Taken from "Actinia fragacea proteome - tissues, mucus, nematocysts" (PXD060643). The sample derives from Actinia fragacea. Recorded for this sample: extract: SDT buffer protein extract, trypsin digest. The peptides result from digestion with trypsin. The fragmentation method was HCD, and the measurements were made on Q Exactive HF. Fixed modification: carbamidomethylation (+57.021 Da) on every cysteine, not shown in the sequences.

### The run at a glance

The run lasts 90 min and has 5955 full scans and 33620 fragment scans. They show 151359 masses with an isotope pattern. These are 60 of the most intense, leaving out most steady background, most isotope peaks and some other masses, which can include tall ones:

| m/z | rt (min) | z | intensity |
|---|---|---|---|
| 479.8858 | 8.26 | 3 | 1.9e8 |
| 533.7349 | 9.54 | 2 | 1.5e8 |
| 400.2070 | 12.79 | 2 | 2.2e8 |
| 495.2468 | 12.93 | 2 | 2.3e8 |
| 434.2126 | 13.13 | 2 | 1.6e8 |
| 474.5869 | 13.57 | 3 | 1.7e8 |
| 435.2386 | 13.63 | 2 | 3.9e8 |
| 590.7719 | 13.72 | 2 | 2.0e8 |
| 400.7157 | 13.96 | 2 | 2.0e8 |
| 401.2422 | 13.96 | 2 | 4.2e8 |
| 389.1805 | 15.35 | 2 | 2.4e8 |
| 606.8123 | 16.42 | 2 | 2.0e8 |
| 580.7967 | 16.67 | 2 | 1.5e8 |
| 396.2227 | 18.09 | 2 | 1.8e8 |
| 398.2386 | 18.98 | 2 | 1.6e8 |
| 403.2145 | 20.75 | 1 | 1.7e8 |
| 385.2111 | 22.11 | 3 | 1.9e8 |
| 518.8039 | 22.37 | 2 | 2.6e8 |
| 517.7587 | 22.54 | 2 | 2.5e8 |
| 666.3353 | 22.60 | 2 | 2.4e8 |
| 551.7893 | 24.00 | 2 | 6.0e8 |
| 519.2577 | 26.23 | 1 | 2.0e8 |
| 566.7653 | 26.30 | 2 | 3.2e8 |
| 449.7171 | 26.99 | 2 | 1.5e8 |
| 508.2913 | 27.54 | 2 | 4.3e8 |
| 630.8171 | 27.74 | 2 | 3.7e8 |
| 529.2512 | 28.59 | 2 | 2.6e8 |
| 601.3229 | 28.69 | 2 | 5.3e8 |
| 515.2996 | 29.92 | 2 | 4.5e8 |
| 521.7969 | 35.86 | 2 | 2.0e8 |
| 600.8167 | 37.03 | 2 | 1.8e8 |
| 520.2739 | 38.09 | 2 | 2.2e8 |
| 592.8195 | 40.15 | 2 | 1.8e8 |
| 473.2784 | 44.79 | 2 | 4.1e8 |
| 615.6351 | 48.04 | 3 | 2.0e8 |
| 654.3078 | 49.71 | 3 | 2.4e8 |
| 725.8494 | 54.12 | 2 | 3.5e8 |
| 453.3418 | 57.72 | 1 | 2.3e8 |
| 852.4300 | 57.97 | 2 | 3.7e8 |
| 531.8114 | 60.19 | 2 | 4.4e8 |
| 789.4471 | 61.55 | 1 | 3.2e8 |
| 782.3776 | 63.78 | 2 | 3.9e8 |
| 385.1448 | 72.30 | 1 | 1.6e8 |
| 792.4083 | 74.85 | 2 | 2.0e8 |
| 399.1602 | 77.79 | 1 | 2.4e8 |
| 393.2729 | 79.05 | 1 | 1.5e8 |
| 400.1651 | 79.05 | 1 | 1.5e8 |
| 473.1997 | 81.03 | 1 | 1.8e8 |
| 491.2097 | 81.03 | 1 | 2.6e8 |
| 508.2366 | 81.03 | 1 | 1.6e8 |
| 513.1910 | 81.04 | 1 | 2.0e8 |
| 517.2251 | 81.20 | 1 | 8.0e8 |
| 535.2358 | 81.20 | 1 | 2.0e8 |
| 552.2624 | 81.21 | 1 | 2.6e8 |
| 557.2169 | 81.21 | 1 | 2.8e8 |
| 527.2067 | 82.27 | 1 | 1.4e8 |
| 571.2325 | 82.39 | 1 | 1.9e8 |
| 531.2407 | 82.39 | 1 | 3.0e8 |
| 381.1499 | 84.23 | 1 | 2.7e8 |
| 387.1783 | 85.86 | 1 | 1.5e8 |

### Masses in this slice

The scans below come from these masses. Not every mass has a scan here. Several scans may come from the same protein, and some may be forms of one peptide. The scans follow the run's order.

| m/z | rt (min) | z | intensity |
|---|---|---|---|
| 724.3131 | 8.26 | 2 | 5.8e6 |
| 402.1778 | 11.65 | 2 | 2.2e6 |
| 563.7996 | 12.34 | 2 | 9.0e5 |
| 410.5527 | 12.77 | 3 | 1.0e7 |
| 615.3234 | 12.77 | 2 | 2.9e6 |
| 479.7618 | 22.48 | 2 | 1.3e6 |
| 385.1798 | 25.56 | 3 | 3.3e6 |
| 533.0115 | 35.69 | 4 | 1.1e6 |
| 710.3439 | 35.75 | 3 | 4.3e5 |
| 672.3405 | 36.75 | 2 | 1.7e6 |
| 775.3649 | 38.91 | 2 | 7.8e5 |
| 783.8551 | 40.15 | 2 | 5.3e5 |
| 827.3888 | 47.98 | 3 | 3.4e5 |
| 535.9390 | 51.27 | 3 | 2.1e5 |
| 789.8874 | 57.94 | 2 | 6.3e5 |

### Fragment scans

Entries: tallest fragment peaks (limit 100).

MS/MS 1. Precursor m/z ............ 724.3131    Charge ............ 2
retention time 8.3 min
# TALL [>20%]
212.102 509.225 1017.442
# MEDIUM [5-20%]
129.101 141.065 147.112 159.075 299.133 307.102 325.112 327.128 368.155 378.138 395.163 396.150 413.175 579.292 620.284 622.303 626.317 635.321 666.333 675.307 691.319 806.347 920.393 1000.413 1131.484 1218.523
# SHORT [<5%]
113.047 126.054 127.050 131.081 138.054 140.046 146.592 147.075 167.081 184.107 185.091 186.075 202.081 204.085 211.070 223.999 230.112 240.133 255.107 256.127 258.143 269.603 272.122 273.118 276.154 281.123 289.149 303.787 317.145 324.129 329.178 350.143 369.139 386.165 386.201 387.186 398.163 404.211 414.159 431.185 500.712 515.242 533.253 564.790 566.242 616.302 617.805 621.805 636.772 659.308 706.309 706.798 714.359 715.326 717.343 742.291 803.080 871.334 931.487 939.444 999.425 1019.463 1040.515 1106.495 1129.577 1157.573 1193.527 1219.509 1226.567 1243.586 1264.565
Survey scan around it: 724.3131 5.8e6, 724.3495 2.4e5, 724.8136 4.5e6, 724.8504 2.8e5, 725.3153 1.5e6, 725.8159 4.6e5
Candidate: GTASNPNDASEQEK
Estimated confidence: 99%
Protein: Talin-2-like (LOC116304195, A0A6P8IU60, Actinia tenebrosa)
Annotated peaks: 129.101 = y1-H2O+, 131.081 = a2+, 141.065 = b2-H2O+, 147.112 = y1+, 159.075 = b2+, 202.081 = internal SN, 212.102 = b3-H2O+, 230.112 = b3+, 255.107 = internal ASN-H2O, 258.143 = y2-H2O+, 273.118 = internal ASN, 276.154 = y2+, 289.149 = a4+, 299.133 = b4-H2O+, 317.145 = b4+, 327.128 = internal PND, 386.201 = y3-H2O+, 387.186 = y3-NH3+, 395.163 = y7-NH3++, 398.163 = internal PNDA, 404.211 = y3+, 413.175 = b5-H2O+, 414.159 = b5-NH3+, 431.185 = b5+, 500.712 = y9-NH3++, 509.225 = y9++, 515.242 = y4-H2O+, 533.253 = y4+, 566.242 = y10++, 620.284 = y5+, 636.772 = y12-NH3++, 691.319 = y6+, 806.347 = y7+, 920.393 = y8+, 999.425 = y9-H2O+, 1000.413 = y9-NH3+, 1017.442 = y9+, 1131.484 = y10+, 1218.523 = y11+
Likely also present: SPASSSSQTPEQSR, charge 2, m/z 724.83; its peaks: 185.091 = b2+, 256.127 = b3+, 616.302 = y5+, 717.343 = y6+, 1019.463 = y9+, 1106.495 = y10+, 1193.527 = y11+, 1264.565 = y12+

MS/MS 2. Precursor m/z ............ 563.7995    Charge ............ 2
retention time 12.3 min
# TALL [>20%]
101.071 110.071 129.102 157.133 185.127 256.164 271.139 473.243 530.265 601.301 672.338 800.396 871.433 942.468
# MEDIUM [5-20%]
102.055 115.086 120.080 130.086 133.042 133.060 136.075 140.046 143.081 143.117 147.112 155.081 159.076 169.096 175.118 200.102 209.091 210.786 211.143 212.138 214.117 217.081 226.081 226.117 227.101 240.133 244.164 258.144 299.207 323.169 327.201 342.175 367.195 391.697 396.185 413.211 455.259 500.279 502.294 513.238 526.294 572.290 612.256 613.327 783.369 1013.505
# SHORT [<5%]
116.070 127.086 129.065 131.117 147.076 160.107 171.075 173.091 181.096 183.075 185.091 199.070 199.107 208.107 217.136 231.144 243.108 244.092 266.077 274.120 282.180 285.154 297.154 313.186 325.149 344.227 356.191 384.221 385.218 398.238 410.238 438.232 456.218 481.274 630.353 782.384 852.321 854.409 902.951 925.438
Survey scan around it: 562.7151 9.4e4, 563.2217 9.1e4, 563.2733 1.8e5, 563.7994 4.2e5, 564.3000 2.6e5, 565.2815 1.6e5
Candidate: IAAAQAAGPSNR
Estimated confidence: 99%
Protein: Talin-2-like (LOC116304195, A0A6P8IU60, Actinia tenebrosa)
Annotated peaks: 101.071 = Imm-Q, 115.086 = internal AA-CO, 127.086 = internal GP-CO, 129.065 = internal AG, 143.081 = internal AA, 155.081 = internal GP, 157.133 = a2+, 175.118 = y1+, 185.091 = internal PS, 185.127 = b2+, 200.102 = internal AQ, 214.117 = internal AAA, 226.117 = internal AGP, 256.164 = b3+, 271.139 = internal AAQ, 297.154 = internal AAGP, 299.207 = a4+, 327.201 = b4+, 342.175 = internal AAAQ, 391.697 = y8-H2O++, 438.232 = b5-NH3+, 455.259 = b5+, 456.218 = y4-NH3+, 473.243 = y4+, 513.238 = y5-NH3+, 526.294 = b6+, 530.265 = y5+, 601.301 = y6+, 672.338 = y7+, 782.384 = y8-H2O+, 783.369 = y8-NH3+, 800.396 = y8+, 854.409 = y9-NH3+, 871.433 = y9+, 925.438 = y10-NH3+, 942.468 = y10+, 1013.505 = y11+

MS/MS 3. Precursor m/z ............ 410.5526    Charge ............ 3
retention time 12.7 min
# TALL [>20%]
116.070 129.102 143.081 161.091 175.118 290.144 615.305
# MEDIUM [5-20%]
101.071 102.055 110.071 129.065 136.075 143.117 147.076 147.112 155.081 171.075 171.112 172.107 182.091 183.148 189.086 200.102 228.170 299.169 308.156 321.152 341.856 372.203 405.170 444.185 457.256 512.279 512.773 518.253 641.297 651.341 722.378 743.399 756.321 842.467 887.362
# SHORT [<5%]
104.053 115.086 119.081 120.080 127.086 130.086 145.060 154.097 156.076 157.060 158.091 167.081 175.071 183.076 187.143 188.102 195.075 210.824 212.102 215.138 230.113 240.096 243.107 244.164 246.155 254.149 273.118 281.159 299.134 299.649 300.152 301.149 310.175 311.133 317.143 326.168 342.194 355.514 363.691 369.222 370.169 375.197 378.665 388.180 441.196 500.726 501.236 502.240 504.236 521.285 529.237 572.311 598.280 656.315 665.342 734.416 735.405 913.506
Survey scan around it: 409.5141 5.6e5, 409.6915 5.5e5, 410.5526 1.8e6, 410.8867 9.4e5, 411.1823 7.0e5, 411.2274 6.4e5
Candidate: STQAVKPLDDR
Estimated confidence: 99%
Protein: Uncharacterized protein LOC116298724 (LOC116298724, A0A6P8IBY6, Actinia tenebrosa)
Annotated peaks: 101.071 = Imm-Q, 143.117 = internal AV-CO, 158.091 = y1-NH3+, 161.091 = a2+, 171.075 = b2-H2O+, 171.112 = internal AV, 172.107 = internal QA-CO, 175.118 = y1+, 189.086 = b2+, 200.102 = internal QA, 212.102 = internal TQ-H2O, 228.170 = internal VK, 230.113 = internal TQ, 273.118 = y2-NH3+, 290.144 = y2+, 299.134 = b3-H2O+, 299.169 = b6-H2O++, 301.149 = internal TQA, 308.156 = y5++, 317.143 = b3+, 326.168 = internal PLD, 363.691 = y6-NH3++, 370.169 = b4-H2O+, 372.203 = y6++, 388.180 = b4+, 405.170 = y3+, 441.196 = internal PLDD, 457.256 = y8++, 512.279 = y9-H2O++, 512.773 = y9-NH3++, 518.253 = y4+, 521.285 = y9++, 598.280 = y5-NH3+, 615.305 = y5+, 743.399 = y6+, 842.467 = y7+, 913.506 = y8+

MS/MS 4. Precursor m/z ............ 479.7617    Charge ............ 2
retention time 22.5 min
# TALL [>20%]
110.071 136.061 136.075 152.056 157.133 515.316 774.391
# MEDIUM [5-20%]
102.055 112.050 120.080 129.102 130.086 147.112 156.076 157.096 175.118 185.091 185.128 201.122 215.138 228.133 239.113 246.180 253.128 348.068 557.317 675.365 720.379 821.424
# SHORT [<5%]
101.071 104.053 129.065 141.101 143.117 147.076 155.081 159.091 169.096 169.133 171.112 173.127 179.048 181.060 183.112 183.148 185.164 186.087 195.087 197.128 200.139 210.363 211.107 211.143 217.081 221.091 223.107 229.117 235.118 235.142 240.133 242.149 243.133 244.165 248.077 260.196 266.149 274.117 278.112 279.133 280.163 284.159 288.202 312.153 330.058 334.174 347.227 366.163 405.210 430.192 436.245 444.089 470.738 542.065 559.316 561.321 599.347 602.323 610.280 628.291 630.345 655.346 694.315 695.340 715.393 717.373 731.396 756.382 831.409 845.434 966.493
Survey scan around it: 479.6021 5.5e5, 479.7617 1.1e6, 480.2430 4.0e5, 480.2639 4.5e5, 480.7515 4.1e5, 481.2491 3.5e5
Candidate: ALGSDPASLK
Estimated confidence: 99%
Protein: Talin-2-like (LOC116304195, A0A6P8IU60, Actinia tenebrosa)
Annotated peaks: 129.102 = y1-H2O+, 130.086 = y1-NH3+, 147.112 = y1+, 157.133 = a2+, 185.128 = b2+, 242.149 = b3+, 260.196 = y2+, 347.227 = y3+, 515.316 = y5+, 630.345 = y6+, 717.373 = y7+, 756.382 = y8-H2O+, 774.391 = y8+

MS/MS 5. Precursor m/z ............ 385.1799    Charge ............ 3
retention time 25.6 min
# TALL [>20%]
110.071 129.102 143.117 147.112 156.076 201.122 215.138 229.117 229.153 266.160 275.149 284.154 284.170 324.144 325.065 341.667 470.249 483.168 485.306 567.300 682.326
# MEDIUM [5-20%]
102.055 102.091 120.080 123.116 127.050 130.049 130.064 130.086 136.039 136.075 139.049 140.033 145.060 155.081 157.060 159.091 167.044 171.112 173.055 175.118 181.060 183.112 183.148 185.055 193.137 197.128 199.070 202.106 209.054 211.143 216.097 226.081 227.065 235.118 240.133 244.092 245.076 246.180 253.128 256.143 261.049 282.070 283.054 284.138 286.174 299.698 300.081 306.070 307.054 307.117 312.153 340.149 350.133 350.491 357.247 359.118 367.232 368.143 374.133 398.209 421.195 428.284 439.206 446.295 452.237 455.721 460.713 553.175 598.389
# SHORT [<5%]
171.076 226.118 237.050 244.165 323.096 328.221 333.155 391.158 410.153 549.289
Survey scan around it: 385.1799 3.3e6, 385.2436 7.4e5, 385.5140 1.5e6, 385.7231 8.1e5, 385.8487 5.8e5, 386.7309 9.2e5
Candidate: NEDIDPWHK
Estimated confidence: 99%
Protein: Uncharacterized protein LOC116298724 (LOC116298724, A0A6P8IBY6, Actinia tenebrosa)
Annotated peaks: 102.055 = Imm-E, 110.071 = Imm-H, 129.102 = y1-H2O+, 130.086 = y1-NH3+, 147.112 = y1+, 159.091 = Imm-W, 216.097 = a2+, 226.081 = b2-H2O+, 227.065 = b2-NH3+, 244.092 = b2+, 266.160 = y2-H2O+, 284.154 = y4++, 284.170 = y2+, 333.155 = y5-NH3++, 341.667 = y5++, 359.118 = b3+, 398.209 = y6++, 421.195 = internal PWH, 452.237 = y3-H2O+, 455.721 = y7++, 470.249 = y3+, 549.289 = y4-H2O+, 567.300 = y4+, 682.326 = y5+

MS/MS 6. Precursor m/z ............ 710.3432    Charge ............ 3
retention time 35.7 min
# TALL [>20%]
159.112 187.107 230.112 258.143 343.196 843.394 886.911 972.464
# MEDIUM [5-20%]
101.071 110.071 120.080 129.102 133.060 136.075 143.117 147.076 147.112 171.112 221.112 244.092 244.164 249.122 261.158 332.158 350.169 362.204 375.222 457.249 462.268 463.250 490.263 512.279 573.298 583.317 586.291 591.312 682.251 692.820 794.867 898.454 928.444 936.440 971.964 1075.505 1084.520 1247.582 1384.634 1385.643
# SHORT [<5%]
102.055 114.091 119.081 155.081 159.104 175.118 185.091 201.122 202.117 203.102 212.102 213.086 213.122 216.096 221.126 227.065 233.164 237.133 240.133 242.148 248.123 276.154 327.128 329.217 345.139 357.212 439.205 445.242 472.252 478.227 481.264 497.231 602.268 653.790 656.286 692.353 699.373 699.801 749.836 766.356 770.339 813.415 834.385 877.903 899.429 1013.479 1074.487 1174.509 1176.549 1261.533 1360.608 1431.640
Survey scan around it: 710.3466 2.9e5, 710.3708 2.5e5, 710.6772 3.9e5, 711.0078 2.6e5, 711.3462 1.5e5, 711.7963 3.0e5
Candidate: SVAVSPGFHYADSEVAHVEK
Estimated confidence: 99%
Protein: Uncharacterized protein LOC116298724 (LOC116298724, A0A6P8IBY6, Actinia tenebrosa)
Annotated peaks: 102.055 = Imm-E, 110.071 = Imm-H, 120.080 = Imm-F, 129.102 = y1-H2O+, 136.075 = Imm-Y, 143.117 = internal VA-CO, 147.112 = y1+, 155.081 = internal PG, 159.112 = a2+, 171.112 = internal VA, 185.091 = internal SP, 187.107 = b2+, 237.133 = internal HV, 240.133 = b3-H2O+, 258.143 = b3+, 276.154 = y2+, 329.217 = a4+, 357.212 = b4+, 375.222 = y3+, 439.205 = internal PGFH, 512.279 = y4+, 583.317 = y5+, 602.268 = internal PGFHY, 692.820 = y12++, 766.356 = y13++, 794.867 = y14++, 834.385 = y15-H2O++, 843.394 = y15++, 877.903 = b17++, 886.911 = y16++, 898.454 = y8+, 936.440 = y17++, 971.964 = y18++, 972.464 = y18++ 13C, 1013.479 = y9+, 1084.520 = y10+, 1247.582 = y11+, 1384.634 = y12+, 1385.643 = y12+ 13C

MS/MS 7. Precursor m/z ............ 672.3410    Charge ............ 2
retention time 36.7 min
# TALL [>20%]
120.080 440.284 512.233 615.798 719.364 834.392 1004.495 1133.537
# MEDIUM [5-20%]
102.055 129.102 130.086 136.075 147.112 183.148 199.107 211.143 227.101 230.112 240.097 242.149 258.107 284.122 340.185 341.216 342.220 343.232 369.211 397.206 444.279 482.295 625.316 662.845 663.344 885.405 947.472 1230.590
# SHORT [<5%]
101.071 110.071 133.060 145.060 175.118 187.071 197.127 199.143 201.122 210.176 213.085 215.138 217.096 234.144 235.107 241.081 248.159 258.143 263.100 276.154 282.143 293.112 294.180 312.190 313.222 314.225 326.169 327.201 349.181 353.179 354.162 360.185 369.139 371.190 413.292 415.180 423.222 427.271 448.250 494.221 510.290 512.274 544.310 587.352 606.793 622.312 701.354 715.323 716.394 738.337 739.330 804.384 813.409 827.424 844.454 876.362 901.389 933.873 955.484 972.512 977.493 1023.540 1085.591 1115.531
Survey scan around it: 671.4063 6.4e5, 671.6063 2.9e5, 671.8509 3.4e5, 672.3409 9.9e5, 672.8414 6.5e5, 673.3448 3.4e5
Candidate: LPEGIDPSSVSSR
Estimated confidence: 99%
Protein: Heat shock protein homolog (LOC116303828, A0A6P8ISI5, Actinia tenebrosa)
Annotated peaks: 102.055 = Imm-E, 175.118 = y1+, 183.148 = a2+, 187.071 = internal EG, 199.107 = internal PE-CO, 211.143 = b2+, 213.085 = internal DP, 227.101 = internal PE, 284.122 = internal PEG, 312.190 = a3+, 326.169 = internal IDP, 340.185 = b3+, 349.181 = y3+, 360.185 = y7++, 369.211 = a4+, 371.190 = internal PSSV, 397.206 = b4+, 415.180 = internal EGID, 448.250 = y4+, 482.295 = a5+, 510.290 = b5+, 512.233 = internal PEGID, 606.793 = y12-H2O++, 615.798 = y12++, 622.312 = y6+, 625.316 = b6+, 701.354 = y7-H2O+, 719.364 = y7+, 834.392 = y8+, 947.472 = y9+, 977.493 = b10-H2O+, 1004.495 = y10+, 1115.531 = y11-H2O+, 1133.537 = y11+, 1230.590 = y12+

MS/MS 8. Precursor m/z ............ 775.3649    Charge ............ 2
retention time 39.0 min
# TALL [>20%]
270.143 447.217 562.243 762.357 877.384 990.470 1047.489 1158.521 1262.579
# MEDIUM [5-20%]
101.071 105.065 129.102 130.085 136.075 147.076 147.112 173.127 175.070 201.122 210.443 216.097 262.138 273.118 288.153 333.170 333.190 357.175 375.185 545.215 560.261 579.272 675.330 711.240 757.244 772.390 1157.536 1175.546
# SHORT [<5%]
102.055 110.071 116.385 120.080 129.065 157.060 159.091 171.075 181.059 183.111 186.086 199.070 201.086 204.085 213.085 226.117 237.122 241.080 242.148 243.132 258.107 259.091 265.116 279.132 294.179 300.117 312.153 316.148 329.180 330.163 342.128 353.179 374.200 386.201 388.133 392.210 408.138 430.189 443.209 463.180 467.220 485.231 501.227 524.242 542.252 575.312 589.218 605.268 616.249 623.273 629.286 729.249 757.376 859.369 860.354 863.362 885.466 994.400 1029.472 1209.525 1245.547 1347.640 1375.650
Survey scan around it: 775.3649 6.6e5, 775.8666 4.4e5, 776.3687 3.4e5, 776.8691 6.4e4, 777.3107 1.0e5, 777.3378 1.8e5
Candidate: SSLSQGIDSIDNADK
Estimated confidence: 99%
Protein: Talin-2-like (LOC116304195, A0A6P8IU60, Actinia tenebrosa)
Annotated peaks: 101.071 = Imm-Q, 129.102 = y1-H2O+, 130.085 = y1-NH3+, 147.076 = a2+, 147.112 = y1+, 157.060 = b2-H2O+, 173.127 = internal SL-CO, 175.070 = b2+, 183.111 = internal SL-H2O, 186.086 = internal QG, 201.122 = internal SL, 216.097 = internal SQ, 262.138 = y2+, 270.143 = b3-H2O+, 273.118 = internal SQG, 288.153 = b3+, 316.148 = y3-NH3+, 329.180 = internal LSQ, 357.175 = b4-H2O+, 375.185 = b4+, 386.201 = internal LSQG, 430.189 = y4-NH3+, 447.217 = y4+, 485.231 = b5-H2O+, 524.242 = y10++, 542.252 = b6-H2O+, 545.215 = y5-NH3+, 560.261 = b6+, 562.243 = y5+, 579.272 = y11-H2O++, 623.273 = y12-NH3++, 675.330 = y6+, 762.357 = y7+, 859.369 = y8-H2O+, 860.354 = y8-NH3+, 877.384 = y8+, 990.470 = y9+, 1029.472 = y10-H2O+, 1047.489 = y10+, 1157.536 = y11-H2O+, 1158.521 = y11-NH3+, 1175.546 = y11+, 1245.547 = y12-NH3+, 1262.579 = y12+, 1375.650 = y13+

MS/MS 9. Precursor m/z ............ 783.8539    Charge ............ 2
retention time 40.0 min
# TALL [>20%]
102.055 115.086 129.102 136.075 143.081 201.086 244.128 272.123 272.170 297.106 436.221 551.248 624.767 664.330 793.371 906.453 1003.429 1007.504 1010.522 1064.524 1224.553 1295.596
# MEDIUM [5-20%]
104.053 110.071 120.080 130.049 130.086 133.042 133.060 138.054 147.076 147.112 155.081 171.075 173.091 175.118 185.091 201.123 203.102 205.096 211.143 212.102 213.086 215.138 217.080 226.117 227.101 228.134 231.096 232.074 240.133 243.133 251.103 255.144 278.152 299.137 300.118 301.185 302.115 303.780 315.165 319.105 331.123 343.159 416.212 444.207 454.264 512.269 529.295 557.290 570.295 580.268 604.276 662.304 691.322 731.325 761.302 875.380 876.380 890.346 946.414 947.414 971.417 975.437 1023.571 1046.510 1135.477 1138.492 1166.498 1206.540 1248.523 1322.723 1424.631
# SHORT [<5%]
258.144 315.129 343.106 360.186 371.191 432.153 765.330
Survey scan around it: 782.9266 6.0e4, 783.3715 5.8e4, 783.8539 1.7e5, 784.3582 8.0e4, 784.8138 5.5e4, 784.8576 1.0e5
Candidate: AAEACGTLELDSAMK
Estimated confidence: 90%
Protein: Talin-2-like (LOC116304195, A0A6P8IU60, Actinia tenebrosa)
Annotated peaks: 102.055 = Imm-E, 104.053 = Imm-M, 115.086 = a2+, 129.102 = y1-H2O+, 130.086 = y1-NH3+, 133.042 = Imm-C(cam), 143.081 = b2+, 147.112 = y1+, 244.128 = a3+, 272.123 = b3+, 278.152 = y2+, 315.165 = a4+, 319.105 = internal CGT, 343.159 = b4+, 432.153 = internal AEAC, 436.221 = y4+, 551.248 = y5+, 664.330 = y6+, 793.371 = y7+, 906.453 = y8+, 1007.504 = y9+, 1046.510 = y10-H2O+, 1064.524 = y10+, 1206.540 = y11-H2O+, 1224.553 = y11+, 1295.596 = y12+, 1424.631 = y13+

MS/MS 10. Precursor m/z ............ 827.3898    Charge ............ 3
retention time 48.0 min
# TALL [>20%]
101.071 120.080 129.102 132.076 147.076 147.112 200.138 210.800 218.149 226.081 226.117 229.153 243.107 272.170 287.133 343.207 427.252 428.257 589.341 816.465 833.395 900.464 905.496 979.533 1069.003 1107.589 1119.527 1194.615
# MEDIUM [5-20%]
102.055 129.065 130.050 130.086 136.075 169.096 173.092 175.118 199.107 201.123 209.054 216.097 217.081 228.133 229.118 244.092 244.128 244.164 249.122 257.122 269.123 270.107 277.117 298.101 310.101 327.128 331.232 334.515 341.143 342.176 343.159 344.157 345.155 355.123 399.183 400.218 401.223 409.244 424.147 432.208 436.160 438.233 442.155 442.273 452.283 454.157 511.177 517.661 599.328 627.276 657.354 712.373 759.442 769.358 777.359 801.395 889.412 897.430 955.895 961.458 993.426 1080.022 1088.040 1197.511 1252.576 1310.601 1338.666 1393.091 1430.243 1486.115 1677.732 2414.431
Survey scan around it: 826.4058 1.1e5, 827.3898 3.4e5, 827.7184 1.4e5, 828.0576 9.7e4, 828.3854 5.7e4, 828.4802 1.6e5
Candidate: NQTSQQQLDDM(ox)FKPVEDEIAK
Estimated confidence: 99%
Protein: Talin-2-like (LOC116304195, A0A6P8IU60, Actinia tenebrosa)
Annotated peaks: 101.071 = Imm-Q, 102.055 = Imm-E, 120.080 = Imm-F, 129.102 = y1-H2O+, 130.086 = y1-NH3+, 147.112 = y1+, 200.138 = y2-H2O+, 201.123 = y2-NH3+, 218.149 = y2+, 226.081 = b2-NH3+, 243.107 = b2+, 327.128 = b3-NH3+, 331.232 = y3+, 344.157 = b3+, 833.395 = y14++, 897.430 = y15++, 900.464 = y8+, 961.458 = y16++, 1069.003 = y18++, 1119.527 = y19++, 1677.732 = b14+

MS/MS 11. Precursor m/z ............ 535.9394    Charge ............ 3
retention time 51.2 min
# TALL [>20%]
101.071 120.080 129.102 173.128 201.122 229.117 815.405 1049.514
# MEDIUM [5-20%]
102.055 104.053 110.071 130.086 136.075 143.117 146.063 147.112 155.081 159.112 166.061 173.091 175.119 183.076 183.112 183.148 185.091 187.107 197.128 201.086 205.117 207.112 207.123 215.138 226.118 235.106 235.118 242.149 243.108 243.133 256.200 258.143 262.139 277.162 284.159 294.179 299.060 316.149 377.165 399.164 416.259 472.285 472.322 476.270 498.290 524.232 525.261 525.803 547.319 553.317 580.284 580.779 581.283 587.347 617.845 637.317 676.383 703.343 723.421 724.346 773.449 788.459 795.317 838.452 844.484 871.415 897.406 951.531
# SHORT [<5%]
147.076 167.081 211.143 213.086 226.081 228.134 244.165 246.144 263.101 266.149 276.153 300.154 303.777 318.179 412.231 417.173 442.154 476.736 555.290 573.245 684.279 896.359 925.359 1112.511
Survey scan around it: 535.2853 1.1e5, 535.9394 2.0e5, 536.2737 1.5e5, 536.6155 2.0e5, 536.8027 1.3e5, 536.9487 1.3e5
Candidate: SLN(deam)LQPHPYGGFFK
Estimated confidence: 90%
Protein: Uncharacterized protein LOC116298724 (LOC116298724, A0A6P8IBY6, Actinia tenebrosa)
Annotated peaks: 101.071 = Imm-Q, 110.071 = Imm-H, 120.080 = Imm-F, 129.102 = y1-H2O+, 130.086 = y1-NH3+, 136.075 = Imm-Y, 147.112 = y1+, 173.128 = a2+, 183.112 = b2-H2O+, 201.122 = b2+, 294.179 = y2+, 316.149 = b3+, 476.736 = y8++, 525.261 = y9++, 555.290 = y5+, 580.779 = y10-NH3++, 581.283 = y10-NH3++ 13C, 637.317 = b6-NH3+, 703.343 = y12++, 815.405 = y7+, 1049.514 = y9+

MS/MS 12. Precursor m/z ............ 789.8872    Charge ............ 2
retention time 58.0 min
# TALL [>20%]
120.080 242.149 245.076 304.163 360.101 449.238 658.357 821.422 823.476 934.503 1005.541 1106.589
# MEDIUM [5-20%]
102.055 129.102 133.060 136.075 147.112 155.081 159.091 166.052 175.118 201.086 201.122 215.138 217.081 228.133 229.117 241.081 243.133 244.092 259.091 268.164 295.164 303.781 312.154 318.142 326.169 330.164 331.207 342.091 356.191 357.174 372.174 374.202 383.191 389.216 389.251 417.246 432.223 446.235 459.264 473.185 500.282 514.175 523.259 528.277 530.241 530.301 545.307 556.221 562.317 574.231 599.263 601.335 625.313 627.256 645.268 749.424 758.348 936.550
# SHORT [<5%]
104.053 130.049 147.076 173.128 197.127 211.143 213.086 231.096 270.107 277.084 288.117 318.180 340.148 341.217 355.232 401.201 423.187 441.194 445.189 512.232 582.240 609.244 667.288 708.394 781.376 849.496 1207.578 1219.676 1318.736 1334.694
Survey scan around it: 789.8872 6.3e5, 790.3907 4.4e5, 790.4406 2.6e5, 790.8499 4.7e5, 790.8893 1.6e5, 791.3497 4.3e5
Candidate: DEDLTALYGAAQGVR
Estimated confidence: 99%
Protein: Talin-2-like (LOC116304195, A0A6P8IU60, Actinia tenebrosa)
Annotated peaks: 102.055 = Imm-E, 136.075 = Imm-Y, 175.118 = y1+, 197.127 = internal LT-H2O, 201.122 = internal DL-CO, 215.138 = internal LT, 217.081 = a2+, 229.117 = internal DL, 245.076 = b2+, 312.154 = internal DLT-H2O, 330.164 = internal DLT, 331.207 = y3+, 342.091 = b3-H2O+, 356.191 = internal AQGV, 360.101 = b3+, 401.201 = internal DLTA, 445.189 = a4+, 449.238 = internal TALY, 459.264 = y4+, 473.185 = b4+, 530.301 = y5+, 556.221 = b5-H2O+, 574.231 = b5+, 601.335 = y6+, 627.256 = b6-H2O+, 645.268 = b6+, 658.357 = y7+, 758.348 = b7+, 781.376 = precursor-NH3++, 821.422 = y8+, 934.503 = y9+, 1005.541 = y10+, 1106.589 = y11+, 1219.676 = y12+, 1334.694 = y13+

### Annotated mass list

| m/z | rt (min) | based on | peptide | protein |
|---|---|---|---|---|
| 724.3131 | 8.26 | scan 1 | GTASNPNDASEQEK | Talin-2-like (A0A6P8IU60) |
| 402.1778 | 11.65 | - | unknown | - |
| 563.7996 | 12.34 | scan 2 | IAAAQAAGPSNR | Talin-2-like (A0A6P8IU60) |
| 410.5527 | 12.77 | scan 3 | STQAVKPLDDR | Uncharacterized protein LOC116298724 (A0A6P8IBY6) |
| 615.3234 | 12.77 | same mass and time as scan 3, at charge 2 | STQAVKPLDDR | Uncharacterized protein LOC116298724 (A0A6P8IBY6) |
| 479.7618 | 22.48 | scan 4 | ALGSDPASLK | Talin-2-like (A0A6P8IU60) |
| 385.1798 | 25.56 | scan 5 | NEDIDPWHK | Uncharacterized protein LOC116298724 (A0A6P8IBY6) |
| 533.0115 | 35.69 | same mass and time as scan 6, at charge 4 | SVAVSPGFHYADSEVAHVEK | Uncharacterized protein LOC116298724 (A0A6P8IBY6) |
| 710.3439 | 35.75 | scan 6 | SVAVSPGFHYADSEVAHVEK | Uncharacterized protein LOC116298724 (A0A6P8IBY6) |
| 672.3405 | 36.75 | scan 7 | LPEGIDPSSVSSR | Heat shock protein homolog (A0A6P8ISI5) |
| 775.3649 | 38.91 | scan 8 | SSLSQGIDSIDNADK | Talin-2-like (A0A6P8IU60) |
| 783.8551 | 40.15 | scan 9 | AAEACGTLELDSAMK | Talin-2-like (A0A6P8IU60) |
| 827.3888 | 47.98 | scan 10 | NQTSQQQLDDM(ox)FKPVEDEIAK | Talin-2-like (A0A6P8IU60) |
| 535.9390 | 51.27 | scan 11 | SLN(deam)LQPHPYGGFFK | Uncharacterized protein LOC116298724 (A0A6P8IBY6) |
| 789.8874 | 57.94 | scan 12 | DEDLTALYGAAQGVR | Talin-2-like (A0A6P8IU60) |

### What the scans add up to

- Scans 1, 2, 4, 8, 9, 10 and 12: 7 peptides of Talin-2-like (LOC116304195, A0A6P8IU60, Actinia tenebrosa). These scans cover residues 517-531, 541-550, 783-797, 898-911, 954-986 and 1062-1076 of its 2562 residues.
- Scans 3, 5, 6 and 11: 4 peptides of Uncharacterized protein LOC116298724 (LOC116298724, A0A6P8IBY6, Actinia tenebrosa). These scans cover residues 8-21, 26-36, 51-59 and 126-145 of its 168 residues.